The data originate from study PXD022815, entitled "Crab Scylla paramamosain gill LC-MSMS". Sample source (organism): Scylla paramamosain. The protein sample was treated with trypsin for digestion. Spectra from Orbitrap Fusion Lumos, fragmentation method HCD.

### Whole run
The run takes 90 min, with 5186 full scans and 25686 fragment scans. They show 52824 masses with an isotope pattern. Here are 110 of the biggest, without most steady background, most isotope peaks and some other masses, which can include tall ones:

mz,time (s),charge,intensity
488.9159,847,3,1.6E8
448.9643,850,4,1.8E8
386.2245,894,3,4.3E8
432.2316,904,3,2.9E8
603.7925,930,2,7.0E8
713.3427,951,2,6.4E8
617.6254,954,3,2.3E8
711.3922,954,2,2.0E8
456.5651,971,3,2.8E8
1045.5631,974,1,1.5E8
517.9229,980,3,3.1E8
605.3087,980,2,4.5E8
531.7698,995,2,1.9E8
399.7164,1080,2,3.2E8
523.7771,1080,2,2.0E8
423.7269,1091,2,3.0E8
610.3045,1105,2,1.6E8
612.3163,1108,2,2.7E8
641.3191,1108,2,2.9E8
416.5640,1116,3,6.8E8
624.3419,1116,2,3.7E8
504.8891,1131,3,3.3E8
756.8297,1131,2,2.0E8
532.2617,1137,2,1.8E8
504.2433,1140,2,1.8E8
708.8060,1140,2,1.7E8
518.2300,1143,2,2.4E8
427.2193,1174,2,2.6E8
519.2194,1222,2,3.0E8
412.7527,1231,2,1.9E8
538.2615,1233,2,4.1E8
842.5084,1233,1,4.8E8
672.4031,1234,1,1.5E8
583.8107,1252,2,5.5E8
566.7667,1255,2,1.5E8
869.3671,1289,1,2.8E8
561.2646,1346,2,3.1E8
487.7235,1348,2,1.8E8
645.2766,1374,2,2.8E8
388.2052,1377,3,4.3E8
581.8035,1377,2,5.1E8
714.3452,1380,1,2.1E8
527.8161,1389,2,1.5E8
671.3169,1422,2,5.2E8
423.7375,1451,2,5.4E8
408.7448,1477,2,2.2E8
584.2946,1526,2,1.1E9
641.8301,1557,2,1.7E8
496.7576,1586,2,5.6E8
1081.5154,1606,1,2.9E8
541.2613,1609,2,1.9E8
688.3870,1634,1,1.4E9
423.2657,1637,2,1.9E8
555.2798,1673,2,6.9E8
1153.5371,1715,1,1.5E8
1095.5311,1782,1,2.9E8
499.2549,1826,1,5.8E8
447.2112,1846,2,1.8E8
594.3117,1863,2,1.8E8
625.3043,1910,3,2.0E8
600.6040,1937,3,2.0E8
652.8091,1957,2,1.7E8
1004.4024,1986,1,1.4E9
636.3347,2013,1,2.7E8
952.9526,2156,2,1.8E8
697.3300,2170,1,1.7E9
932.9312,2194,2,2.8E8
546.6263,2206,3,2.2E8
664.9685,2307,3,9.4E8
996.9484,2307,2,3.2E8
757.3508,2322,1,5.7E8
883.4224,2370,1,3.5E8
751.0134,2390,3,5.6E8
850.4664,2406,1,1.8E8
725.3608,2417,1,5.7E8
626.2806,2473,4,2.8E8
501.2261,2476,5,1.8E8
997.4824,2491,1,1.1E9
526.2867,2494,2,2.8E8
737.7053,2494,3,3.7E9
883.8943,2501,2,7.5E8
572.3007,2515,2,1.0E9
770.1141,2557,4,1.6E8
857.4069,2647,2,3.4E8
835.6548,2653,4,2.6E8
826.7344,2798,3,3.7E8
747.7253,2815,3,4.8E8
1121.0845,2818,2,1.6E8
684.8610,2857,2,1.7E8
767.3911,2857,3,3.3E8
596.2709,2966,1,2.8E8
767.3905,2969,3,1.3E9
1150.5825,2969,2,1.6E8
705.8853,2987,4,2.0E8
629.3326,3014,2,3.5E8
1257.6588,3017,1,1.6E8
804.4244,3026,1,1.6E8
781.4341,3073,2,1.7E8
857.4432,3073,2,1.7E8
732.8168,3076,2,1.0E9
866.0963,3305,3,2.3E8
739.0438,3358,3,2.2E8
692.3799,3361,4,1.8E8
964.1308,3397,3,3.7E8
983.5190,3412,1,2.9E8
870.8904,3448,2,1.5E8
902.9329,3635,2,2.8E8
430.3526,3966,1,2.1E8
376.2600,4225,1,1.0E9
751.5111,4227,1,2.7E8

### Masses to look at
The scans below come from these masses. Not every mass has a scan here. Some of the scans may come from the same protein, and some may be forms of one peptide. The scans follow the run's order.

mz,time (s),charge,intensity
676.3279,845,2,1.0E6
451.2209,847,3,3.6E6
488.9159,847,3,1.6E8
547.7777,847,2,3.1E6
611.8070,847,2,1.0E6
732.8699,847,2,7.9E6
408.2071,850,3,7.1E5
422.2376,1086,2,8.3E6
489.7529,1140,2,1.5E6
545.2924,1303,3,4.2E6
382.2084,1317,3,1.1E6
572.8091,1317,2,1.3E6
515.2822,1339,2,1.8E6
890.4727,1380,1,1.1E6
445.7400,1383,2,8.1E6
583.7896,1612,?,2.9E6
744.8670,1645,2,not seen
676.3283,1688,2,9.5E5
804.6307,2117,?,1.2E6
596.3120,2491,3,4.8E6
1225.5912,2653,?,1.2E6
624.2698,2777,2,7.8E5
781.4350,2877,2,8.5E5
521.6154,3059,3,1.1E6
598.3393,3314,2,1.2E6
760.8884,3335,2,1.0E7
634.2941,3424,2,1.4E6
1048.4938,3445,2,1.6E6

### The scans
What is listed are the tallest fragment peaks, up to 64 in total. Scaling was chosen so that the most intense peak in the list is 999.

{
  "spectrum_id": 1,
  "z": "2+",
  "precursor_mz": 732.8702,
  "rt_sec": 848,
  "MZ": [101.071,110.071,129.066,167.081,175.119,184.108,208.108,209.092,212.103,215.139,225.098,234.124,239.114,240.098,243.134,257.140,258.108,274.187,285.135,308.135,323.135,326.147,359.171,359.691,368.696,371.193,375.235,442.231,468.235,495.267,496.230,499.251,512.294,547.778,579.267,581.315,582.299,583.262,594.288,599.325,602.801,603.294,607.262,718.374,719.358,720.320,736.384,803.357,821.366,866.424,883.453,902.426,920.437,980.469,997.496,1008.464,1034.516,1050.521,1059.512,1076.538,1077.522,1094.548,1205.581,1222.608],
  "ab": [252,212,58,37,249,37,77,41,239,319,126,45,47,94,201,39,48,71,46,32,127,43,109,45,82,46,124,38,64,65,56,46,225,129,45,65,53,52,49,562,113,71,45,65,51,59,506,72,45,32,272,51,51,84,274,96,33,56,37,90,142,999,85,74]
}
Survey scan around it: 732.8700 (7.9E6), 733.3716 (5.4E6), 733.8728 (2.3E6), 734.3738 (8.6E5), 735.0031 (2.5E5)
Explained peaks: 175.119 -> y(1) +R, 274.187 -> y(2) +V, 375.235 -> y(3) +T, 512.294 -> y(4) +H, 599.325 -> y(5) +S, 736.384 -> y(6) +H, 368.696 -> y(6) 2+, 883.453 -> y(7) +F, 442.231 -> y(7) 2+, 997.496 -> y(8) +N, 499.251 -> y(8) 2+, 1094.548 -> y(9) +P, 547.778 -> y(9) 2+, 1222.608 -> y(10) +Q, 243.134 -> b(2) +LE, 371.193 -> b(3) +Q, 495.267 -> y(4)-NH3, 581.315 -> y(5)-H2O, 718.374 -> y(6)-H2O, 719.358 -> y(6)-NH3, 359.691 -> y(6)-H2O 2+, 980.469 -> y(8)-NH3, 1076.538 -> y(9)-H2O, 1077.522 -> y(9)-NH3, 1205.581 -> y(10)-NH3, 602.801 -> y(10)-H2O 2+, 603.294 -> y(10)-NH3 2+, 215.139 -> a(2), 184.108 -> int. PN-CO, 212.103 -> int. PN, 225.098 -> int. HS, 239.114 -> int. HT, 240.098 -> int. EQ-H2O, 257.140 -> int. FH-CO, 258.108 -> int. EQ, 285.135 -> int. FH, 308.135 -> int. SHT-H2O, 326.147 -> int. SHT, 359.171 -> int. PNF, 496.230 -> int. PNFH, 583.262 -> int. PNFHS, 720.320 -> int. PNFHSH, 101.071 -> immonium Q, 110.071 -> immonium H
Possible identities:
  LEQPNFHSHTVR, near certain, 99%

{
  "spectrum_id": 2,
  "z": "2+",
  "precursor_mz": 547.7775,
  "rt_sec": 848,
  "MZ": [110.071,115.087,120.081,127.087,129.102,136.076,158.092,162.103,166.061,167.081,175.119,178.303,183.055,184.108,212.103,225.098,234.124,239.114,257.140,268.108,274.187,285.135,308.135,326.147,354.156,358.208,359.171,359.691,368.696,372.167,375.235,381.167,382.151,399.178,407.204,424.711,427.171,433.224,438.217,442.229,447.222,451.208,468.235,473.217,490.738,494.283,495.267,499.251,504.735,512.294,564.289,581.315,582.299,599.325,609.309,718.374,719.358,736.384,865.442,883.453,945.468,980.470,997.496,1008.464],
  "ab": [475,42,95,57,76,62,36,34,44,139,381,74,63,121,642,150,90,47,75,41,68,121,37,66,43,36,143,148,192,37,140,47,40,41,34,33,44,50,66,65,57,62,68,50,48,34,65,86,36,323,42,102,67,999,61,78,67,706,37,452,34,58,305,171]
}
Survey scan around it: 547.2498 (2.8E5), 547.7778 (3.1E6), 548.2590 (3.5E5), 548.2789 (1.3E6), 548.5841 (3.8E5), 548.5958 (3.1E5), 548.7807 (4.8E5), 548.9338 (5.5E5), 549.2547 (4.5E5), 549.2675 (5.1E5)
Against scan 1, this peptide measures about 370.19 Da lighter. The two peak together, so the shorter may have broken off the longer in the ion source. The peaks in common include scan 1's y(4), y(5), y(6), y(6) 2+, y(7), y(7) 2+, y(8) and y(8) 2+.
Explained peaks: 175.119 -> y(1) +R, 274.187 -> y(2) +V, 375.235 -> y(3) +T, 512.294 -> y(4) +H, 599.325 -> y(5) +S, 736.384 -> y(6) +H, 368.696 -> y(6) 2+, 883.453 -> y(7) +F, 442.229 -> y(7) 2+, 997.496 -> y(8) +N, 499.251 -> y(8) 2+, 212.103 -> b(2) +PN, 359.171 -> b(3) +F, 158.092 -> y(1)-NH3, 358.208 -> y(3)-NH3, 494.283 -> y(4)-H2O, 495.267 -> y(4)-NH3, 581.315 -> y(5)-H2O, 582.299 -> y(5)-NH3, 718.374 -> y(6)-H2O, 719.358 -> y(6)-NH3, 359.691 -> y(6)-H2O 2+, 865.442 -> y(7)-H2O, 433.224 -> y(7)-H2O 2+, 980.470 -> y(8)-NH3, 490.738 -> y(8)-NH3 2+, 184.108 -> a(2), 225.098 -> int. HS, 239.114 -> int. HT, 257.140 -> int. FH-CO, 285.135 -> int. FH, 308.135 -> int. SHT-H2O, 326.147 -> int. SHT, 354.156 -> int. FHS-H2O, 372.167 -> int. FHS, 399.178 -> int. NFH, 110.071 -> immonium H, 120.081 -> immonium F
Possible identities:
  PNFHSHTVR, near certain, 99%

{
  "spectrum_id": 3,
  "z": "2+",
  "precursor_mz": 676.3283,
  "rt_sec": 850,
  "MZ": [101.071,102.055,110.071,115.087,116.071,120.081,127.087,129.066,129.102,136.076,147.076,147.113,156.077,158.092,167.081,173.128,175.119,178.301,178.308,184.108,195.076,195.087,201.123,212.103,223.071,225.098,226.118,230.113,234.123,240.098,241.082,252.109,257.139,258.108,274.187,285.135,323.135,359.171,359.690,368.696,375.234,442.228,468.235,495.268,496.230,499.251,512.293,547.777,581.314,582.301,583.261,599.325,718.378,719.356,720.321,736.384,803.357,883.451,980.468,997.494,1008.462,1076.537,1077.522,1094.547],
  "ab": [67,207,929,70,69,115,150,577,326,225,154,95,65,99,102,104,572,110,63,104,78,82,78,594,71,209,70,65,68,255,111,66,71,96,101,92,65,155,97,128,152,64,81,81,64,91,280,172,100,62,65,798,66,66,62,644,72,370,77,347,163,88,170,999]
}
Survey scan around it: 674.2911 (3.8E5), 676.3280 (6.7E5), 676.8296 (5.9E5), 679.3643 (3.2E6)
Compared with scan 1, this peptide measures about 113.08 Da lighter. Recurring here: scan 1's y(6), y(6) 2+, y(7), y(7) 2+, y(8), y(8) 2+, y(9) and y(9) 2+. Moved by the same mass: that scan's b(3) to 258.108 (b(2) here).
Explained peaks: 175.119 -> y(1) +R, 274.187 -> y(2) +V, 375.234 -> y(3) +T, 512.293 -> y(4) +H, 599.325 -> y(5) +S, 736.384 -> y(6) +H, 368.696 -> y(6) 2+, 883.451 -> y(7) +F, 442.228 -> y(7) 2+, 997.494 -> y(8) +N, 499.251 -> y(8) 2+, 1094.547 -> y(9) +P, 547.777 -> y(9) 2+, 258.108 -> b(2) +EQ, 158.092 -> y(1)-NH3, 495.268 -> y(4)-NH3, 581.314 -> y(5)-H2O, 582.301 -> y(5)-NH3, 718.378 -> y(6)-H2O, 719.356 -> y(6)-NH3, 359.690 -> y(6)-H2O 2+, 980.468 -> y(8)-NH3, 1076.537 -> y(9)-H2O, 1077.522 -> y(9)-NH3, 240.098 -> b(2)-H2O, 241.082 -> b(2)-NH3, 102.055 -> a(1), 230.113 -> a(2), 173.128 -> int. TV-CO, 184.108 -> int. PN-CO, 201.123 -> int. TV, 212.103 -> int. PN, 225.098 -> int. HS, 226.118 -> int. QP, 257.139 -> int. FH-CO, 285.135 -> int. FH, 359.171 -> int. PNF, 496.230 -> int. PNFH, 583.261 -> int. PNFHS, 720.321 -> int. PNFHSH, 101.071 -> immonium Q, 110.071 -> immonium H, 120.081 -> immonium F
Possible identities:
  EQPNFHSHTVR, near certain, 99%

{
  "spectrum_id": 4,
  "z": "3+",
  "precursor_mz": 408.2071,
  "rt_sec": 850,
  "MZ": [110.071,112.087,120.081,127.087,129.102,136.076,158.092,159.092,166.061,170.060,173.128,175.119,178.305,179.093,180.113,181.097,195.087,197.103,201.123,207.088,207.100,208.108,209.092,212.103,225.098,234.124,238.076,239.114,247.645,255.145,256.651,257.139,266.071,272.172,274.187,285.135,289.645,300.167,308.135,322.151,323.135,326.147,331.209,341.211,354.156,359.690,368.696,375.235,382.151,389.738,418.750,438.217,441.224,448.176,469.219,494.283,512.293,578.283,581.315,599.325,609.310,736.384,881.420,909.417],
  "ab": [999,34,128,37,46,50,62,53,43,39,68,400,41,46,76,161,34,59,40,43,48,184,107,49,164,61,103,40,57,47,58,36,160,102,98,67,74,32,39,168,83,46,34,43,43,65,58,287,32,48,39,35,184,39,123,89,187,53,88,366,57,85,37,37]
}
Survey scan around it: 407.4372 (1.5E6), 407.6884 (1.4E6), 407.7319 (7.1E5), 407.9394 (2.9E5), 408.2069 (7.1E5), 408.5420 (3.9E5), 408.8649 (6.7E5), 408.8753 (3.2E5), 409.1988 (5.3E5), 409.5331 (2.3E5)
Compared with scan 2, the neutral mass is about 128.06 Da heavier. Shared peaks include that scan's y(1), y(2), y(3), y(4), y(5), y(6) and y(6) 2+.
Explained peaks: 175.119 -> y(1) +R, 274.187 -> y(2) +V, 375.235 -> y(3) +T, 512.293 -> y(4) +H, 256.651 -> y(4) 2+, 599.325 -> y(5) +S, 300.167 -> y(5) 2+, 736.384 -> y(6) +H, 368.696 -> y(6) 2+, 158.092 -> y(1)-NH3, 494.283 -> y(4)-H2O, 247.645 -> y(4)-H2O 2+, 581.315 -> y(5)-H2O, 359.690 -> y(6)-H2O 2+, 208.108 -> b(2)-H2O, 209.092 -> b(2)-NH3, 322.151 -> b(3)-H2O, 323.135 -> b(3)-NH3, 469.219 -> b(4)-H2O, 173.128 -> int. TV-CO, 197.103 -> int. HS-CO, 201.123 -> int. TV, 207.088 -> int. HS-H2O, 212.103 -> int. PN, 225.098 -> int. HS, 239.114 -> int. HT, 257.139 -> int. FH-CO, 285.135 -> int. FH, 308.135 -> int. SHT-H2O, 326.147 -> int. SHT, 110.071 -> immonium H, 112.087 -> immonium R-NH3, 120.081 -> immonium F
Possible identities:
  QPNFHSHTVR, near certain, 99%

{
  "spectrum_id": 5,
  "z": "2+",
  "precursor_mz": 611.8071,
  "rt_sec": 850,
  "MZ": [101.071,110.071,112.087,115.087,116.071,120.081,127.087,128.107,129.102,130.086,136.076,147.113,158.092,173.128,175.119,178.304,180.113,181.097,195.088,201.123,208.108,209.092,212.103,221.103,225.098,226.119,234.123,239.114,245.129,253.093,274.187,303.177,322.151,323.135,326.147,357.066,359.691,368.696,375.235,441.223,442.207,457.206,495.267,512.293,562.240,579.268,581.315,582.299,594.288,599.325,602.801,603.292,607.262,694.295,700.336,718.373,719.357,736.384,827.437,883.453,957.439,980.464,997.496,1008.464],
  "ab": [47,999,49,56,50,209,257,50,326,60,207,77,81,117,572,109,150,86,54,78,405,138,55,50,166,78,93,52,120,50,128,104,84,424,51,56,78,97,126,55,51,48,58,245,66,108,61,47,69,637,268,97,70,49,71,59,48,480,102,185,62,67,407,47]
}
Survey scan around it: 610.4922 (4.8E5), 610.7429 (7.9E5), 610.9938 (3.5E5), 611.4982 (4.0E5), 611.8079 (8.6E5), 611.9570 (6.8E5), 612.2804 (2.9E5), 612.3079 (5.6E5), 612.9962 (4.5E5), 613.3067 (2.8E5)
Same neutral mass as scan 4, in a different charge state and at about the same time. Shared peaks include scan 4's y(1), y(2), y(3), y(4), y(5), y(6) and y(6) 2+.
Explained peaks: 175.119 -> y(1) +R, 274.187 -> y(2) +V, 375.235 -> y(3) +T, 512.293 -> y(4) +H, 599.325 -> y(5) +S, 736.384 -> y(6) +H, 368.696 -> y(6) 2+, 883.453 -> y(7) +F, 997.496 -> y(8) +N, 226.119 -> b(2) +QP, 158.092 -> y(1)-NH3, 495.267 -> y(4)-NH3, 581.315 -> y(5)-H2O, 582.299 -> y(5)-NH3, 718.373 -> y(6)-H2O, 719.357 -> y(6)-NH3, 359.691 -> y(6)-H2O 2+, 980.464 -> y(8)-NH3, 208.108 -> b(2)-H2O, 209.092 -> b(2)-NH3, 322.151 -> b(3)-H2O, 323.135 -> b(3)-NH3, 607.262 -> b(5)-NH3, 694.295 -> b(6)-NH3, 101.071 -> a(1), 602.801 -> precursor-H2O 2+, 603.292 -> precursor-NH3 2+, 173.128 -> int. TV-CO, 201.123 -> int. TV, 212.103 -> int. PN, 221.103 -> int. HT-H2O, 225.098 -> int. HS, 239.114 -> int. HT, 326.147 -> int. SHT, 110.071 -> immonium H, 112.087 -> immonium R-NH3, 120.081 -> immonium F
Possible identities:
  QPNFHSHTVR, near certain, 99%

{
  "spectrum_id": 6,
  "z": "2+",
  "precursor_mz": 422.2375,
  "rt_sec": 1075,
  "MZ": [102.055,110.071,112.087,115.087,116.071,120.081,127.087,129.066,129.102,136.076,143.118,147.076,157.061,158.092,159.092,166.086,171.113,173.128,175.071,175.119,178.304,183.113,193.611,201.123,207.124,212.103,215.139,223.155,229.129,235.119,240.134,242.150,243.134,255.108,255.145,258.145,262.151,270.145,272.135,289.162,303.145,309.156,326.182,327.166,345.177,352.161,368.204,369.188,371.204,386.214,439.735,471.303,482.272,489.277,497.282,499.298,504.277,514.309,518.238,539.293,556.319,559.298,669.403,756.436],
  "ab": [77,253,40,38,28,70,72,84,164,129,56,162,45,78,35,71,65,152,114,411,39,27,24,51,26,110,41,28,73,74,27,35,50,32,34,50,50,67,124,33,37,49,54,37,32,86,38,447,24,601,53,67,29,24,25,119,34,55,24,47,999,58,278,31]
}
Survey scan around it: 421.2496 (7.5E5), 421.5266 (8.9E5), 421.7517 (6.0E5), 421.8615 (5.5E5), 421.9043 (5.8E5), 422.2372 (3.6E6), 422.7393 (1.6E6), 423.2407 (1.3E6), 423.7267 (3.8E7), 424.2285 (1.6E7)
Explained peaks: none
Possible identities: no peptide assigned

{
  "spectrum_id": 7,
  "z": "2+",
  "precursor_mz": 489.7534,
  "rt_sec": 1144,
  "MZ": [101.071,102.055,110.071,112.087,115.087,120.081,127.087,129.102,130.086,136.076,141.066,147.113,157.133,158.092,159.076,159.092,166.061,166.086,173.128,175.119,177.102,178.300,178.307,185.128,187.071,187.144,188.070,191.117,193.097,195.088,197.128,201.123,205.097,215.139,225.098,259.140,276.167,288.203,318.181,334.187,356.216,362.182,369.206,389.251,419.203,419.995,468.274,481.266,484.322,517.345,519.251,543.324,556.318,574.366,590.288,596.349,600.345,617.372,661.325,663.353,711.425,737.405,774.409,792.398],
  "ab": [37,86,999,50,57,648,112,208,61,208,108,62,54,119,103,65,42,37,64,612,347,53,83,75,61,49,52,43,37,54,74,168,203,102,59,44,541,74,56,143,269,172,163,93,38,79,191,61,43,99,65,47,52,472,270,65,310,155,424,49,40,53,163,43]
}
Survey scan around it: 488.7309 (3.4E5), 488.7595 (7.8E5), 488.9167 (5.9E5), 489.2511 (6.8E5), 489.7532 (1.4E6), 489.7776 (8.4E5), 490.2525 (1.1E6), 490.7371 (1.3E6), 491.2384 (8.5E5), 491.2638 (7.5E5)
Explained peaks: 175.119 -> y(1) +R, 276.167 -> y(2) +T, 519.251 -> y(4) +QD, 590.288 -> y(5) +A, 661.325 -> y(6) +A, 774.409 -> y(7) +L, 205.097 -> b(2) +GF, 318.181 -> b(3) +L, 158.092 -> y(1)-NH3, 259.140 -> y(2)-NH3, 177.102 -> a(2), 101.071 -> immonium Q, 112.087 -> immonium R-NH3, 120.081 -> immonium F
Possible identities:
  GFLAAQDTR, near certain, 99%

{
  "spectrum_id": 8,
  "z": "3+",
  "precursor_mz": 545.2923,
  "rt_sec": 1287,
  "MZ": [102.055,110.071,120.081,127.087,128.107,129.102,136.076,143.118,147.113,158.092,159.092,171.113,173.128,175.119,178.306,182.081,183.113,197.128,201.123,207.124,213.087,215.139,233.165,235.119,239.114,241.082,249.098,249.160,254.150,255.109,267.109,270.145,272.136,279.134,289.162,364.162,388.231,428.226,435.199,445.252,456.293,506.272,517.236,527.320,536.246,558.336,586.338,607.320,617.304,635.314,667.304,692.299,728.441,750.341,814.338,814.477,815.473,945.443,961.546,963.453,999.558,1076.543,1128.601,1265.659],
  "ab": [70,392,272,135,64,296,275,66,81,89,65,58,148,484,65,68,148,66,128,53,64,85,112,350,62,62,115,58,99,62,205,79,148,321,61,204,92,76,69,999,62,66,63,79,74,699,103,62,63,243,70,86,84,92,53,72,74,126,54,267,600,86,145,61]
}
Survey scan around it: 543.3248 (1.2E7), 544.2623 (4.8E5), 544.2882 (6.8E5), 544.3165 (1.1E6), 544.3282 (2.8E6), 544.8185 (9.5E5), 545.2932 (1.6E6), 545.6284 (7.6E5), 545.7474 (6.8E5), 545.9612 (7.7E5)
Explained peaks: 175.119 -> y(1) +R, 289.162 -> y(2) +N, 388.231 -> y(3) +V, 445.252 -> y(4) +G, 558.336 -> y(5) +I, 728.441 -> y(7) +GI, 815.473 -> y(8) +S, 999.558 -> y(10) +PS, 1128.601 -> y(11) +E, 1265.659 -> y(12) +H, 201.123 -> b(2) +VT, 506.272 -> b(5) +APH, 635.314 -> b(6) +E, 963.453 -> b(10), 1076.543 -> b(11) +I, 158.092 -> y(1)-NH3, 272.136 -> y(2)-NH3, 428.226 -> y(4)-NH3, 183.113 -> b(2)-H2O, 254.150 -> b(3)-H2O, 617.304 -> b(6)-H2O, 945.443 -> b(10)-H2O, 173.128 -> a(2), 607.320 -> a(6), 143.118 -> int. GI-CO, 171.113 -> int. GI, 207.124 -> int. PH-CO, 235.119 -> int. PH, 239.114 -> int. HE-CO, 249.098 -> int. HE-H2O, 267.109 -> int. HE, 270.145 -> int. TAP, 364.162 -> int. PHE, 435.199 -> int. APHE, 102.055 -> immonium E, 110.071 -> immonium H
Possible identities:
  VTAPHEPSSGIIGVNR, near certain, 99%

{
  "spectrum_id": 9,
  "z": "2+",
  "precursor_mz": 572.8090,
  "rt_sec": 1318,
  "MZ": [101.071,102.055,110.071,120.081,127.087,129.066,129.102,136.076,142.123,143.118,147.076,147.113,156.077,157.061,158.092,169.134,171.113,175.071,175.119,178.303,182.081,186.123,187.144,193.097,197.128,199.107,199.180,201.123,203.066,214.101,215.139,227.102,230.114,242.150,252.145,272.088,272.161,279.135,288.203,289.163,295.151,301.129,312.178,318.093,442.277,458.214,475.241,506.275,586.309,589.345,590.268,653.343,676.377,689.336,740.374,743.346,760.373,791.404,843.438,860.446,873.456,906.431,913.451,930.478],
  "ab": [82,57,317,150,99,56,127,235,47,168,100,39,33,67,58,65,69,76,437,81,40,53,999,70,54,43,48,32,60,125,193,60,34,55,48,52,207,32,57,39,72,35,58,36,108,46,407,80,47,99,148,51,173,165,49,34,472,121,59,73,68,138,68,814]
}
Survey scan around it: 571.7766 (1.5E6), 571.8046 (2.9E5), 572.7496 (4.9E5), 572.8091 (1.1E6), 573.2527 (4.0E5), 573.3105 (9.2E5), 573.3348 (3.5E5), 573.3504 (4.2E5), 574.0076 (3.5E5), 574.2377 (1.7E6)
Explained peaks: 175.119 -> y(1) +R, 312.178 -> y(2) +H, 475.241 -> y(3) +Y, 590.268 -> y(4) +D, 689.336 -> y(5) +V, 760.373 -> y(6) +A, 873.456 -> y(7) +I, 930.478 -> y(8) +G, 215.139 -> b(2) +TI, 272.161 -> b(3) +G, 158.092 -> y(1)-NH3, 295.151 -> y(2)-NH3, 458.214 -> y(3)-NH3, 743.346 -> y(6)-NH3, 913.451 -> y(8)-NH3, 197.128 -> b(2)-H2O, 187.144 -> a(2), 143.118 -> int. IG-CO, 171.113 -> int. IG, 242.150 -> int. GIA, 301.129 -> int. YH, 110.071 -> immonium H, 136.076 -> immonium Y
Possible identities:
  TIGIAVDYHR, near certain, 99%

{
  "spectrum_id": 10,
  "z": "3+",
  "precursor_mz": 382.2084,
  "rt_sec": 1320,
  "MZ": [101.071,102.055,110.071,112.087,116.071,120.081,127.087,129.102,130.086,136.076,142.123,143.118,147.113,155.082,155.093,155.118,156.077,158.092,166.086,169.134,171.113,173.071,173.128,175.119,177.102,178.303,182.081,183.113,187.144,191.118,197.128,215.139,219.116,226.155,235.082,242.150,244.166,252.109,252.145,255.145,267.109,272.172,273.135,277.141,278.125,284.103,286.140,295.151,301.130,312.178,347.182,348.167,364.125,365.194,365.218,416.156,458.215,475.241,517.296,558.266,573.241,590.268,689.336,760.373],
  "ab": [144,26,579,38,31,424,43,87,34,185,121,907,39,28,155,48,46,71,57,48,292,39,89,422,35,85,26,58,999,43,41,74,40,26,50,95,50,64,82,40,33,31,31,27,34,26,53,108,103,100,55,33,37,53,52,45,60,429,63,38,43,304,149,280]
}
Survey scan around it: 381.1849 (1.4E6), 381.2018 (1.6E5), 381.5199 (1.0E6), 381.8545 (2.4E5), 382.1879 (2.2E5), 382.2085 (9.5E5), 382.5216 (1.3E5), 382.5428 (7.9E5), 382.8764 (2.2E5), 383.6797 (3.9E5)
Same neutral mass as scan 9, at another charge and at about the same time. Shared peaks include that scan's b(2), y(1), y(2), y(3), y(4), y(5) and y(6).
Explained peaks: 175.119 -> y(1) +R, 312.178 -> y(2) +H, 475.241 -> y(3) +Y, 590.268 -> y(4) +D, 689.336 -> y(5) +V, 760.373 -> y(6) +A, 215.139 -> b(2) +TI, 158.092 -> y(1)-NH3, 295.151 -> y(2)-NH3, 458.215 -> y(3)-NH3, 573.241 -> y(4)-NH3, 197.128 -> b(2)-H2O, 187.144 -> a(2), 244.166 -> a(3), 143.118 -> int. IG-CO, 171.113 -> int. IG, 242.150 -> int. GIA, 273.135 -> int. YH-CO, 286.140 -> int. AVD, 301.130 -> int. YH, 416.156 -> int. DYH, 110.071 -> immonium H, 112.087 -> immonium R-NH3, 136.076 -> immonium Y
Possible identities:
  TIGIAVDYHR, near certain, 99%

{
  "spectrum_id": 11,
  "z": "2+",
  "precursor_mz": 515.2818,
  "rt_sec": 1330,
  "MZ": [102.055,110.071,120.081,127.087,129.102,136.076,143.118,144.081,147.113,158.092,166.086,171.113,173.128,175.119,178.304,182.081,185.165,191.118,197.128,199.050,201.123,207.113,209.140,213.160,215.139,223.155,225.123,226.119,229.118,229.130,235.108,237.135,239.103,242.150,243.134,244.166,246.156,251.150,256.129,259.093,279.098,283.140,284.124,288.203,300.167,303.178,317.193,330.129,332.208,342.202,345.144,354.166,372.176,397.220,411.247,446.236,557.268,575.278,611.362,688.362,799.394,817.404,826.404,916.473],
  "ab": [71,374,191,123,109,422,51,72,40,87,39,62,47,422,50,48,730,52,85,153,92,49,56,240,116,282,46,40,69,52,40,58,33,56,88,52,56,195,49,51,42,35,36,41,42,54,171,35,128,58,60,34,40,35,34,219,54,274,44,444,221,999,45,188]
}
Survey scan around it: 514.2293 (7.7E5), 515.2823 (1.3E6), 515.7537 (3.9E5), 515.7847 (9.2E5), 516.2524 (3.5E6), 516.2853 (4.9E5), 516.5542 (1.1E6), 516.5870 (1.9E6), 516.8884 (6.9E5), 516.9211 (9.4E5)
Explained peaks: 175.119 -> y(1) +R, 246.156 -> y(2) +A, 317.193 -> y(3) +A, 446.236 -> y(4) +E, 575.278 -> y(5) +E, 688.362 -> y(6) +L, 817.404 -> y(7) +E, 916.473 -> y(8) +V, 213.160 -> b(2) +LV, 342.202 -> b(3) +E, 158.092 -> y(1)-NH3, 229.130 -> y(2)-NH3, 300.167 -> y(3)-NH3, 557.268 -> y(5)-H2O, 799.394 -> y(7)-H2O, 185.165 -> a(2), 201.123 -> int. VE-CO, 215.139 -> int. EL-CO, 225.123 -> int. EL-H2O, 229.118 -> int. VE, 243.134 -> int. EL, 259.093 -> int. EE, 330.129 -> int. EEA, 354.166 -> int. ELE-H2O, 372.176 -> int. ELE, 102.055 -> immonium E
Possible identities:
  LVELEEAAR, near certain, 99%

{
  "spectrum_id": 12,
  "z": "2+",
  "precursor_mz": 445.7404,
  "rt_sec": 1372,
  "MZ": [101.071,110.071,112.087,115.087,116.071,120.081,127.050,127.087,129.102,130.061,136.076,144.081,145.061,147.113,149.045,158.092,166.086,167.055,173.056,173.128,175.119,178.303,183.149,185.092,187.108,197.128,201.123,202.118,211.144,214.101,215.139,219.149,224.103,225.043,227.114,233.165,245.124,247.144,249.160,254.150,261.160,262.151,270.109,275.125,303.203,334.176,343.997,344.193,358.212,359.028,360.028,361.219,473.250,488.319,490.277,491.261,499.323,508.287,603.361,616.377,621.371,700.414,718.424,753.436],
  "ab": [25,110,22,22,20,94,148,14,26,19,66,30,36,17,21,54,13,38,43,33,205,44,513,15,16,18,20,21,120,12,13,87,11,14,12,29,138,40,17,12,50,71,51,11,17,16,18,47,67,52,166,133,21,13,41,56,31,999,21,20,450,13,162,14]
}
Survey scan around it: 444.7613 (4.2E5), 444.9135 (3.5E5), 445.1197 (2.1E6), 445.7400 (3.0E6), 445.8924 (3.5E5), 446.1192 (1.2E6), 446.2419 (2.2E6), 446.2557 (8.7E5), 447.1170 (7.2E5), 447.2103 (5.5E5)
Explained peaks: 175.119 -> y(1) +R, 262.151 -> y(2) +S, 361.219 -> y(3) +V, 508.287 -> y(4) +F, 621.371 -> y(5) +I, 718.424 -> y(6) +P, 173.056 -> b(2) +GD, 270.109 -> b(3) +P, 158.092 -> y(1)-NH3, 245.124 -> y(2)-NH3, 344.193 -> y(3)-NH3, 490.277 -> y(4)-H2O, 491.261 -> y(4)-NH3, 603.361 -> y(5)-H2O, 700.414 -> y(6)-H2O, 145.061 -> a(2), 183.149 -> int. PI-CO, 187.108 -> int. VS, 211.144 -> int. PI, 219.149 -> int. FV-CO, 233.165 -> int. IF-CO, 247.144 -> int. FV, 261.160 -> int. IF, 334.176 -> int. FVS, 358.212 -> int. PIF, 112.087 -> immonium R-NH3, 120.081 -> immonium F
Possible identities:
  GDPIFVSR, near certain, 99%

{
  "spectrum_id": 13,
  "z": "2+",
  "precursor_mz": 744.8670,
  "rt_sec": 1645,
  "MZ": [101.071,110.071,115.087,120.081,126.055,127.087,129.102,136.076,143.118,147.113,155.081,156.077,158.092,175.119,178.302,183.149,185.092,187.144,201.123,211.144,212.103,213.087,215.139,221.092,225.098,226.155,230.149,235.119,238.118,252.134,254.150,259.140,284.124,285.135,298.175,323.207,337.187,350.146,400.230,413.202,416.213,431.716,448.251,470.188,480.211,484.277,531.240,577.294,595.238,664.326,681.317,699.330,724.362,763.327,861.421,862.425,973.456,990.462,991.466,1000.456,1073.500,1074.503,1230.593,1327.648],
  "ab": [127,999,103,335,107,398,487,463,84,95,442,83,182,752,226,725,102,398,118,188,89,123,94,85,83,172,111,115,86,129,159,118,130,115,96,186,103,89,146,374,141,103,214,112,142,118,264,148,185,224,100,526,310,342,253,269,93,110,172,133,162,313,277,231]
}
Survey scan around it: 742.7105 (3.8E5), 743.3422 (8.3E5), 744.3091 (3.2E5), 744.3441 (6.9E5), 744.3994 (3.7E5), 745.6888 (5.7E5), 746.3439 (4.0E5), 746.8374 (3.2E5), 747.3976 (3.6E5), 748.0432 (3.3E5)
Explained peaks: 147.113 -> y(1) +K, 480.211 -> y(4) +GEM[+15.9949], 595.238 -> y(5) +N[+0.9840], 763.327 -> y(7) +PA, 215.139 -> b(2) +TI, 129.102 -> y(1)-H2O, 230.149 -> y(2)-CH4SO, 416.213 -> y(4)-CH4SO, 531.240 -> y(5)-CH4SO, 699.330 -> y(7)-CH4SO, 1000.456 -> y(10)-CH4SO, 187.144 -> a(2)
Possible identities:
  TIPISDVPAN[+0.9840]GEM[+15.9949]K, toss-up, 60%

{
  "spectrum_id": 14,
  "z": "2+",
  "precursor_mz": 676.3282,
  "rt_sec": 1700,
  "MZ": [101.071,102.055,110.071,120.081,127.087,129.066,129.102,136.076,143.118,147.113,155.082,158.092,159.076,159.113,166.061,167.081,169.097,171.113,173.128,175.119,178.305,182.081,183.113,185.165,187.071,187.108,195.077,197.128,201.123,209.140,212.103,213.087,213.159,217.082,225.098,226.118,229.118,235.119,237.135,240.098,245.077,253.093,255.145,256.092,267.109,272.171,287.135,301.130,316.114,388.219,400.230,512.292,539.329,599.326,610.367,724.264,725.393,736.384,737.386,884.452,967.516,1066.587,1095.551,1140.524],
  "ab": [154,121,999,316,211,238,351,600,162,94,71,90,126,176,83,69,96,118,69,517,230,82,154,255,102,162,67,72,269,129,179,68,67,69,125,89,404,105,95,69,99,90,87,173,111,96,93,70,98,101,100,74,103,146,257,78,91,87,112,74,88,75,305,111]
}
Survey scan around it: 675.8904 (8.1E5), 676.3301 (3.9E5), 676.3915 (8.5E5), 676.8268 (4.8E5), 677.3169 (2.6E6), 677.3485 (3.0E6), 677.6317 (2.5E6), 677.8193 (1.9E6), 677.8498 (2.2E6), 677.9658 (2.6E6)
The same precursor as scan 3, but 14 min later. Shared peaks include scan 3's y(1), y(4), y(5) and y(6).
Explained peaks: 175.119 -> y(1) +R, 512.292 -> y(4) +HTV, 599.326 -> y(5) +S, 736.384 -> y(6) +H, 158.092 -> y(1)-NH3, 240.098 -> b(2)-H2O, 102.055 -> a(1), 101.071 -> immonium Q, 110.071 -> immonium H, 120.081 -> immonium F
Possible identities:
  EQPNFHSHTVR, likely, 75%

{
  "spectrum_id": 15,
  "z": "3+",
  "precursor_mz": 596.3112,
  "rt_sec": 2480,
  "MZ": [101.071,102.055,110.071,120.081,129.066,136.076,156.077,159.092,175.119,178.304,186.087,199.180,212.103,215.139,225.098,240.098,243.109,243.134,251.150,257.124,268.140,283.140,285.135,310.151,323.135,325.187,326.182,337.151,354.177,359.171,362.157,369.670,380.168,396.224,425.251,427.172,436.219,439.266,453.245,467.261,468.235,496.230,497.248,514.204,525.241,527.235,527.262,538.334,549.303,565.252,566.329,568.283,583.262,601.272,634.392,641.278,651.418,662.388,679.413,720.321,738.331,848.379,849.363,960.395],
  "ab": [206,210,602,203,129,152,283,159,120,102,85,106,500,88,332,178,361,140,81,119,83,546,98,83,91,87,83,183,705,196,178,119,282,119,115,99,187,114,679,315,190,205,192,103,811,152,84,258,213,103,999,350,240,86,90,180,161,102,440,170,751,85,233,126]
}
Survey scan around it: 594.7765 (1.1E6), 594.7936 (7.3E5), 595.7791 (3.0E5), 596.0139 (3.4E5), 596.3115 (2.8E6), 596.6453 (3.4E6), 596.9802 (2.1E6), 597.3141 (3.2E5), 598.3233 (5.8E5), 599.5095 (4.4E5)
Explained peaks: 156.077 -> y(1) +H, 243.109 -> y(2) +S, 380.168 -> y(3) +H, 527.235 -> y(4) +F, 641.278 -> y(5) +N, 738.331 -> y(6) +P, 369.670 -> y(6) 2+, 325.187 -> b(3) +IPN, 396.224 -> b(4) +A, 467.261 -> b(5) +A, 566.329 -> b(6) +V, 679.413 -> b(7) +L, 225.098 -> y(2)-H2O, 362.157 -> y(3)-H2O, 720.321 -> y(6)-H2O, 848.379 -> y(7)-H2O, 849.363 -> y(7)-NH3, 549.303 -> b(6)-NH3, 662.388 -> b(7)-NH3, 439.266 -> a(5), 538.334 -> a(6), 651.418 -> a(7), 186.087 -> int. NA, 212.103 -> int. PN, 215.139 -> int. LE-CO, 243.134 -> int. LE, 257.124 -> int. NAA, 283.140 -> int. PNA, 285.135 -> int. FH, 354.177 -> int. PNAA, 359.171 -> int. PNF, 453.245 -> int. PNAAV, 496.230 -> int. PNFH, 583.262 -> int. PNFHS, 101.071 -> immonium Q, 102.055 -> immonium E, 110.071 -> immonium H, 120.081 -> immonium F
Possible identities:
  IPNAAVLLEQPNFHSH, near certain, 99%

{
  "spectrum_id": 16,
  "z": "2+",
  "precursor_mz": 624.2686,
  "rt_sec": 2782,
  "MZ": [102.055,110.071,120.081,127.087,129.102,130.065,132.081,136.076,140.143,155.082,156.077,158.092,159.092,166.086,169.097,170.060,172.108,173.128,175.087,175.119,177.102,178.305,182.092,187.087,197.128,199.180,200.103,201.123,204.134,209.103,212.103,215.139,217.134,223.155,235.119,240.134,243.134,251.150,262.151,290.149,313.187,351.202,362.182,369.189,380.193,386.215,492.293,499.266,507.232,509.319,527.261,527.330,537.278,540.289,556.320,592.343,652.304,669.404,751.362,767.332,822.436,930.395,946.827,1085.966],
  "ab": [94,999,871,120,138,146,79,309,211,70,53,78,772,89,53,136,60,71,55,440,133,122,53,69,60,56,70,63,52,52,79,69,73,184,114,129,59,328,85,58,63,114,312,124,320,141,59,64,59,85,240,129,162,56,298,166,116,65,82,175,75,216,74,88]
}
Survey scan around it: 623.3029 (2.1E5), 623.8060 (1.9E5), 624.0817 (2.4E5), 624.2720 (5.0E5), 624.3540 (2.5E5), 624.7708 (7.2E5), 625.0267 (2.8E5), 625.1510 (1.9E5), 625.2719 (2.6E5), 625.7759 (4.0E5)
Explained peaks: 175.119 -> y(1) +R, 262.151 -> y(2) +S, 537.278 -> y(4) +QF, 652.304 -> y(5) +D, 767.332 -> y(6) +D, 930.395 -> y(7) +Y, 158.092 -> y(1)-NH3, 290.149 -> a(3), 120.081 -> immonium F, 136.076 -> immonium Y
Possible identities:
  [+42.0106]-AGFYDDQFSR, near certain, 99%

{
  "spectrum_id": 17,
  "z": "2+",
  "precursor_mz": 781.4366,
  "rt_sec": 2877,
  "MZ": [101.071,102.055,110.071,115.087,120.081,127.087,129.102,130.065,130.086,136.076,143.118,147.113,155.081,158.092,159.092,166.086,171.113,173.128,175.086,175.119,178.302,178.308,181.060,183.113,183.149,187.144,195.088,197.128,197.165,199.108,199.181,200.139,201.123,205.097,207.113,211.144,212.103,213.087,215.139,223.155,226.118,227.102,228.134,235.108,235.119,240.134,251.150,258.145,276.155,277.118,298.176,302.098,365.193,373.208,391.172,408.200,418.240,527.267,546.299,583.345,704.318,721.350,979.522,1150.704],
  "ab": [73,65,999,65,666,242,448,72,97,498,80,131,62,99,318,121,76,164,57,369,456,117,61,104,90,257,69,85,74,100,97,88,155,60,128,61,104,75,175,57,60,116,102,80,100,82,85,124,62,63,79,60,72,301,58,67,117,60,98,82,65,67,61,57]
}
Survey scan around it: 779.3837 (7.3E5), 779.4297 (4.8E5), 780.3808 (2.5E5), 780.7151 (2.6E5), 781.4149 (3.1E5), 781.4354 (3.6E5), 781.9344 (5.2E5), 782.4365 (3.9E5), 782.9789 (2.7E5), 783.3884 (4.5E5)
Explained peaks: 147.113 -> y(1) +K, 276.155 -> y(2) +E, 373.208 -> y(3) +P, 583.345 -> y(5) +PL, 979.522 -> b(8), 129.102 -> y(1)-H2O, 130.086 -> y(1)-NH3, 258.145 -> y(2)-H2O, 102.055 -> immonium E, 120.081 -> immonium F
Possible identities:
  KIEFSFLNPLPEK, likely, 65%

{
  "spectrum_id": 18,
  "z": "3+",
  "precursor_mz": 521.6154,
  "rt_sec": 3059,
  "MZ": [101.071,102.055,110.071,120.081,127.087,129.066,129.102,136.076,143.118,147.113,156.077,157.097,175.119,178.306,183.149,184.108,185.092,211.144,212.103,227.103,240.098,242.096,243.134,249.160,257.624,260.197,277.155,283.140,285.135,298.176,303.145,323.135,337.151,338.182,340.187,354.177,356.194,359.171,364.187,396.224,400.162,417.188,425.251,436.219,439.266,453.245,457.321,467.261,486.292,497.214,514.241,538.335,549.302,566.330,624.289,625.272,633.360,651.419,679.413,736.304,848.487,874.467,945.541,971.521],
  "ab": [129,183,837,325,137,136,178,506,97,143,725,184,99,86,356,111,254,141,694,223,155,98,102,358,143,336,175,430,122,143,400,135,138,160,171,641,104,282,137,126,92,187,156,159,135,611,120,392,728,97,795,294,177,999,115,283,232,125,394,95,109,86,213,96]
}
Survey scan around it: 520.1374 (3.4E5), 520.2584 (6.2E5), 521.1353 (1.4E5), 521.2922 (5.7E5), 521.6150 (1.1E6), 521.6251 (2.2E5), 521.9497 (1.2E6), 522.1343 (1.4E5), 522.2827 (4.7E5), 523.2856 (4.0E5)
Compared with scan 15, the neutral mass is about 224.09 Da lighter. The peaks in common include scan 15's b(4), b(5), b(6), b(7) and y(1). Moved by the same mass, divided by the ion's charge: scan 15's y(4) to 303.145 (y(2) here), y(5) to 417.188 (y(3) here), y(6) to 514.241 (y(4) here), y(6) 2+ to 257.624 (y(4) 2+ here).
Explained peaks: 156.077 -> y(1) +H, 303.145 -> y(2) +F, 417.188 -> y(3) +N, 514.241 -> y(4) +P, 257.624 -> y(4) 2+, 211.144 -> b(2) +IP, 396.224 -> b(4) +NA, 467.261 -> b(5) +A, 566.330 -> b(6) +V, 679.413 -> b(7) +L, 285.135 -> y(2)-H2O, 400.162 -> y(3)-NH3, 497.214 -> y(4)-NH3, 625.272 -> y(5)-NH3, 549.302 -> b(6)-NH3, 183.149 -> a(2), 439.266 -> a(5), 538.335 -> a(6), 651.419 -> a(7), 283.140 -> int. PNA, 354.177 -> int. PNAA, 356.194 -> int. NAAV, 359.171 -> int. PNF, 453.245 -> int. PNAAV, 101.071 -> immonium Q, 102.055 -> immonium E, 110.071 -> immonium H, 120.081 -> immonium F
Possible identities:
  IPNAAVLLEQPNFH, near certain, 99%

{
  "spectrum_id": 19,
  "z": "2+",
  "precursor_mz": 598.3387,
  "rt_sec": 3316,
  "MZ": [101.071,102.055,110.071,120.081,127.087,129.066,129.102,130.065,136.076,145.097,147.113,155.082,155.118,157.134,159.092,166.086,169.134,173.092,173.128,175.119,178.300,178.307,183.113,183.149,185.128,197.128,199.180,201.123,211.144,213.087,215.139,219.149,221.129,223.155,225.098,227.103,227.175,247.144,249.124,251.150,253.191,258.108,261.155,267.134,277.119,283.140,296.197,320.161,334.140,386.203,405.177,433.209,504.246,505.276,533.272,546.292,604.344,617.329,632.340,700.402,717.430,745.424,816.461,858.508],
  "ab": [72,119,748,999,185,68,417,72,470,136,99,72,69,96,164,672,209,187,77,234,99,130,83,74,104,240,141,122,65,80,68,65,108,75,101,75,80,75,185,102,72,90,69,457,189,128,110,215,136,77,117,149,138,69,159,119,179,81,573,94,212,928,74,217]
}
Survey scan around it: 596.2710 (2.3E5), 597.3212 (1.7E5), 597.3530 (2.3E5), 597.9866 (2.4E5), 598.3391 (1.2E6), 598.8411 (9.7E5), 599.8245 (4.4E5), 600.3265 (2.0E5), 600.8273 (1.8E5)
Explained peaks: 166.086 -> y(1) +F, 267.134 -> y(2) +T, 386.203 -> b(4), 533.272 -> b(5) +F, 632.340 -> b(6) +V, 745.424 -> b(7) +L, 858.508 -> b(8) +I, 249.124 -> y(2)-H2O, 320.161 -> y(3)-H2O, 183.113 -> b(2)-NH3, 505.276 -> a(5), 604.344 -> a(6), 717.430 -> a(7), 258.108 -> int. AGE, 334.140 -> int. GEF, 405.177 -> int. AGEF, 433.209 -> int. GEFV, 102.055 -> immonium E, 120.081 -> immonium F
Possible identities:
  KAGEFVLIATF, near certain, 99%

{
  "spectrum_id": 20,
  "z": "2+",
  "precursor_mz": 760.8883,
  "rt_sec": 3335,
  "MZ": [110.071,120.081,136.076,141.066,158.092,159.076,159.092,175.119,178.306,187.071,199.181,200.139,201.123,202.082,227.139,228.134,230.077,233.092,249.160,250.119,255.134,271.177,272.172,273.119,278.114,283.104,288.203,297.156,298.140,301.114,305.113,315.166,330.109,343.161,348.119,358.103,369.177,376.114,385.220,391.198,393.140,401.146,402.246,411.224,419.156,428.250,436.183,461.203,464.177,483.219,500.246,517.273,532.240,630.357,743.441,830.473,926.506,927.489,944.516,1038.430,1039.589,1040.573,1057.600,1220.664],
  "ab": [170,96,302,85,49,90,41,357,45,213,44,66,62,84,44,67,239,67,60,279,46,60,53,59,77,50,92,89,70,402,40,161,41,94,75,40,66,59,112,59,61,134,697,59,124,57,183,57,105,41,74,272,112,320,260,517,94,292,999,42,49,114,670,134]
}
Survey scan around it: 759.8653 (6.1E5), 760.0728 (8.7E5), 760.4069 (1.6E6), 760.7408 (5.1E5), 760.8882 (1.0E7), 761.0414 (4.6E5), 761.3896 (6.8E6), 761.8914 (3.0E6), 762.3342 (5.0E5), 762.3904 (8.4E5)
Explained peaks: 175.119 -> y(1) +R, 288.203 -> y(2) +I, 402.246 -> y(3) +N, 517.273 -> y(4) +D, 630.357 -> y(5) +I, 743.441 -> y(6) +L, 830.473 -> y(7) +S, 944.516 -> y(8) +N, 1057.600 -> y(9) +L, 1220.664 -> y(10) +Y, 187.071 -> b(2) +AD, 301.114 -> b(3) +N, 464.177 -> b(4) +Y, 158.092 -> y(1)-NH3, 271.177 -> y(2)-NH3, 385.220 -> y(3)-NH3, 500.246 -> y(4)-NH3, 926.506 -> y(8)-H2O, 927.489 -> y(8)-NH3, 1039.589 -> y(9)-H2O, 1040.573 -> y(9)-NH3, 283.104 -> b(3)-H2O, 159.076 -> a(2), 273.119 -> a(3), 436.183 -> a(4), 200.139 -> int. LN-CO, 201.123 -> int. SL, 202.082 -> int. NS, 228.134 -> int. LN, 230.077 -> int. DN, 250.119 -> int. NY-CO, 278.114 -> int. NY, 297.156 -> int. LNS-H2O, 315.166 -> int. LNS, 343.161 -> int. IDN, 391.198 -> int. NYL, 393.140 -> int. DNY, 428.250 -> int. LNSL, 136.076 -> immonium Y
Possible identities:
  ADNYLNSLIDNIR, near certain, 99%

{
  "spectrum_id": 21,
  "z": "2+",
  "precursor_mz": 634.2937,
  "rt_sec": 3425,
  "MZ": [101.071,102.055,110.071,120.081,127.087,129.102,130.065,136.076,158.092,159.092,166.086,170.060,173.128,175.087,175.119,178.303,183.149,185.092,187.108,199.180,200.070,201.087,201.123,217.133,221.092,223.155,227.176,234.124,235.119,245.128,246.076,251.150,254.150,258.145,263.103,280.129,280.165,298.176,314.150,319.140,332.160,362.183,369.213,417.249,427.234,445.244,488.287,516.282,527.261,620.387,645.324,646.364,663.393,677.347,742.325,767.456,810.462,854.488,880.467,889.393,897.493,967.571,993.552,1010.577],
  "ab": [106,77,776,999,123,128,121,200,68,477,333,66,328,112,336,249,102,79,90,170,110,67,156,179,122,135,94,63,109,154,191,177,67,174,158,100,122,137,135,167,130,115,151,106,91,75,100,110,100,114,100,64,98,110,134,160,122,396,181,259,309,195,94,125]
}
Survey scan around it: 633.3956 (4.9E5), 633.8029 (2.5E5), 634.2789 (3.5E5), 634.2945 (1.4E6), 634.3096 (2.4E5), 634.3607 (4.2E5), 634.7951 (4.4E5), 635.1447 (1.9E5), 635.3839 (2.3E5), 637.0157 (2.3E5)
Explained peaks: 166.086 -> y(1) +F, 280.129 -> y(2) +N, 245.128 -> b(2) +FP, 332.160 -> b(3) +S, 445.244 -> b(4) +L, 516.282 -> b(5) +A, 645.324 -> b(6) +E, 889.393 -> b(8) +ED, 263.103 -> y(2)-NH3, 314.150 -> b(3)-H2O, 427.234 -> b(4)-H2O, 217.133 -> a(2), 417.249 -> a(4), 488.287 -> a(5), 280.165 -> int. PSL-H2O, 298.176 -> int. PSL, 369.213 -> int. PSLA, 102.055 -> immonium E, 120.081 -> immonium F
Possible identities:
  FPSLAEEDVNF, near certain, 99%

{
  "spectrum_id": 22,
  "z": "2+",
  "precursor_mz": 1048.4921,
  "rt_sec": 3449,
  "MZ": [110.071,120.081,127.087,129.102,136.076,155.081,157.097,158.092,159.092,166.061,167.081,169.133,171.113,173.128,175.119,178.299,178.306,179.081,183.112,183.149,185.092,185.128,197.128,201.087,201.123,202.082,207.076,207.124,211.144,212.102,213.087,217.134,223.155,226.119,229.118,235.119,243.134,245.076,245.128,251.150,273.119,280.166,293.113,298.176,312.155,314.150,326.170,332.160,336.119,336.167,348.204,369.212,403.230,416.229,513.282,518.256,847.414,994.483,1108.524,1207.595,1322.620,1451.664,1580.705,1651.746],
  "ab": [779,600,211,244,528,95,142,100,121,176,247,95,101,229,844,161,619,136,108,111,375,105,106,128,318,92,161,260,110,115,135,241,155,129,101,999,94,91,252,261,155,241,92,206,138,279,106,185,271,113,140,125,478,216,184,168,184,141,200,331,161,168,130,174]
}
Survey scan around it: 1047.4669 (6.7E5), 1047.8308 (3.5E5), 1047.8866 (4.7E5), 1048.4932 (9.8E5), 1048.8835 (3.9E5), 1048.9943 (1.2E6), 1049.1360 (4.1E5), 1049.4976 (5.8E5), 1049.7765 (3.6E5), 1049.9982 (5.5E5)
Compared with scan 21, the neutral mass is about 828.40 Da heavier. The peaks in common include scan 21's b(2) and b(3). Moved by the same mass: that scan's y(1) to 994.483 (y(8) here), y(2) to 1108.524 (y(9) here).
Explained peaks: 175.119 -> y(1) +R, 403.230 -> y(3) +ID, 518.256 -> y(4) +D, 847.414 -> y(7) +SIE, 994.483 -> y(8) +F, 1108.524 -> y(9) +N, 1207.595 -> y(10) +V, 1322.620 -> y(11) +D, 1451.664 -> y(12) +E, 1580.705 -> y(13) +E, 1651.746 -> y(14) +A, 245.128 -> b(2) +FP, 332.160 -> b(3) +S, 158.092 -> y(1)-NH3, 273.119 -> y(2)-NH3, 314.150 -> b(3)-H2O, 217.134 -> a(2), 280.166 -> int. PSL-H2O, 298.176 -> int. PSL, 369.212 -> int. PSLA, 120.081 -> immonium F
Possible identities:
  FPSLAEEDVNFSIEDIDR, near certain, 99%

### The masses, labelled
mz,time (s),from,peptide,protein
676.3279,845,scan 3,EQPNFHSHTVR,Tyrosinase copper-binding domain-containing protein (A0AAW0UDF1)
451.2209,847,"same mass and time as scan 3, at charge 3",EQPNFHSHTVR,Tyrosinase copper-binding domain-containing protein (A0AAW0UDF1)
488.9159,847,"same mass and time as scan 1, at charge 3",LEQPNFHSHTVR,Tyrosinase copper-binding domain-containing protein (A0AAW0UDF1)
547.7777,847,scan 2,PNFHSHTVR,Tyrosinase copper-binding domain-containing protein (A0AAW0UDF1)
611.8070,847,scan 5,QPNFHSHTVR,Tyrosinase copper-binding domain-containing protein (A0AAW0UDF1)
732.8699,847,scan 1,LEQPNFHSHTVR,Tyrosinase copper-binding domain-containing protein (A0AAW0UDF1)
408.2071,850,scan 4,QPNFHSHTVR,Tyrosinase copper-binding domain-containing protein (A0AAW0UDF1)
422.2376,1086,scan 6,unlabelled,-
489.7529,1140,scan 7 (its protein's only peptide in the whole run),GFLAAQDTR,Uncharacterized protein (A0AAW0SSP1) (rests on one peptide)
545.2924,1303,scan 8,VTAPHEPSSGIIGVNR,Clathrin heavy chain (A0AAW0TFG8)
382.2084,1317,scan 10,TIGIAVDYHR,Large ribosomal subunit protein eL13 (A0AAW0UMQ4)
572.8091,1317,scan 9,TIGIAVDYHR,Large ribosomal subunit protein eL13 (A0AAW0UMQ4)
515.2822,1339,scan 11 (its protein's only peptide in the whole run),LVELEEAAR,Staphylococcal nuclease domain-containing protein 1 (A0AAW0TAN0) (rests on one peptide)
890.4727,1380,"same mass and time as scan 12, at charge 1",GDPIFVSR,Transglutaminase-like domain-containing protein (A0AAW0TQQ7)
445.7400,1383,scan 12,GDPIFVSR,Transglutaminase-like domain-containing protein (A0AAW0TQQ7)
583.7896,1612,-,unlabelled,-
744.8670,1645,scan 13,TIPISDVPAN[+0.9840]GEM[+15.9949]K (uncertain),"Transglutaminase-like domain-containing protein (A0AAW0TQQ7), if the peptide is right"
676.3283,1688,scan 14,EQPNFHSHTVR (uncertain),"Tyrosinase copper-binding domain-containing protein (A0AAW0UDF1), if the peptide is right"
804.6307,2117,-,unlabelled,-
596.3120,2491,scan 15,IPNAAVLLEQPNFHSH,Tyrosinase copper-binding domain-containing protein (A0AAW0UDF1)
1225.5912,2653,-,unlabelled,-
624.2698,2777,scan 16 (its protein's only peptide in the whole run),[+42.0106]-AGFYDDQFSR,Eukaryotic translation initiation factor 4H (A0AAW0SLC7) (rests on one peptide)
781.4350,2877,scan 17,KIEFSFLNPLPEK (uncertain),"Transglutaminase-like domain-containing protein (A0AAW0TQQ7), if the peptide is right"
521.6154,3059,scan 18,IPNAAVLLEQPNFH,Tyrosinase copper-binding domain-containing protein (A0AAW0UDF1)
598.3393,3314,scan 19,KAGEFVLIATF,Transglutaminase-like domain-containing protein (A0AAW0TQQ7)
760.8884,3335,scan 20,ADNYLNSLIDNIR,Transglutaminase-like domain-containing protein (A0AAW0TQQ7)
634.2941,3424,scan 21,FPSLAEEDVNF,Transglutaminase-like domain-containing protein (A0AAW0TQQ7)
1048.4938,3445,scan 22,FPSLAEEDVNFSIEDIDR,Transglutaminase-like domain-containing protein (A0AAW0TQQ7)

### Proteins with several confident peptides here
- Scans 1, 2, 3, 4, 5, 15 and 18: 6 peptides of Tyrosinase copper-binding domain-containing protein (O3P69_004988, A0AAW0UDF1). These scans cover residues 639-657 of its 834 residues. Scan 14 may belong here too.
- Scans 12, 19, 20, 21 and 22: 5 peptides of Transglutaminase-like domain-containing protein (O3P69_012822, A0AAW0TQQ7). These scans cover residues 123-135, 360-367, 627-644 and 817-827 of its 846 residues. Scans 13 and 17 may belong here too.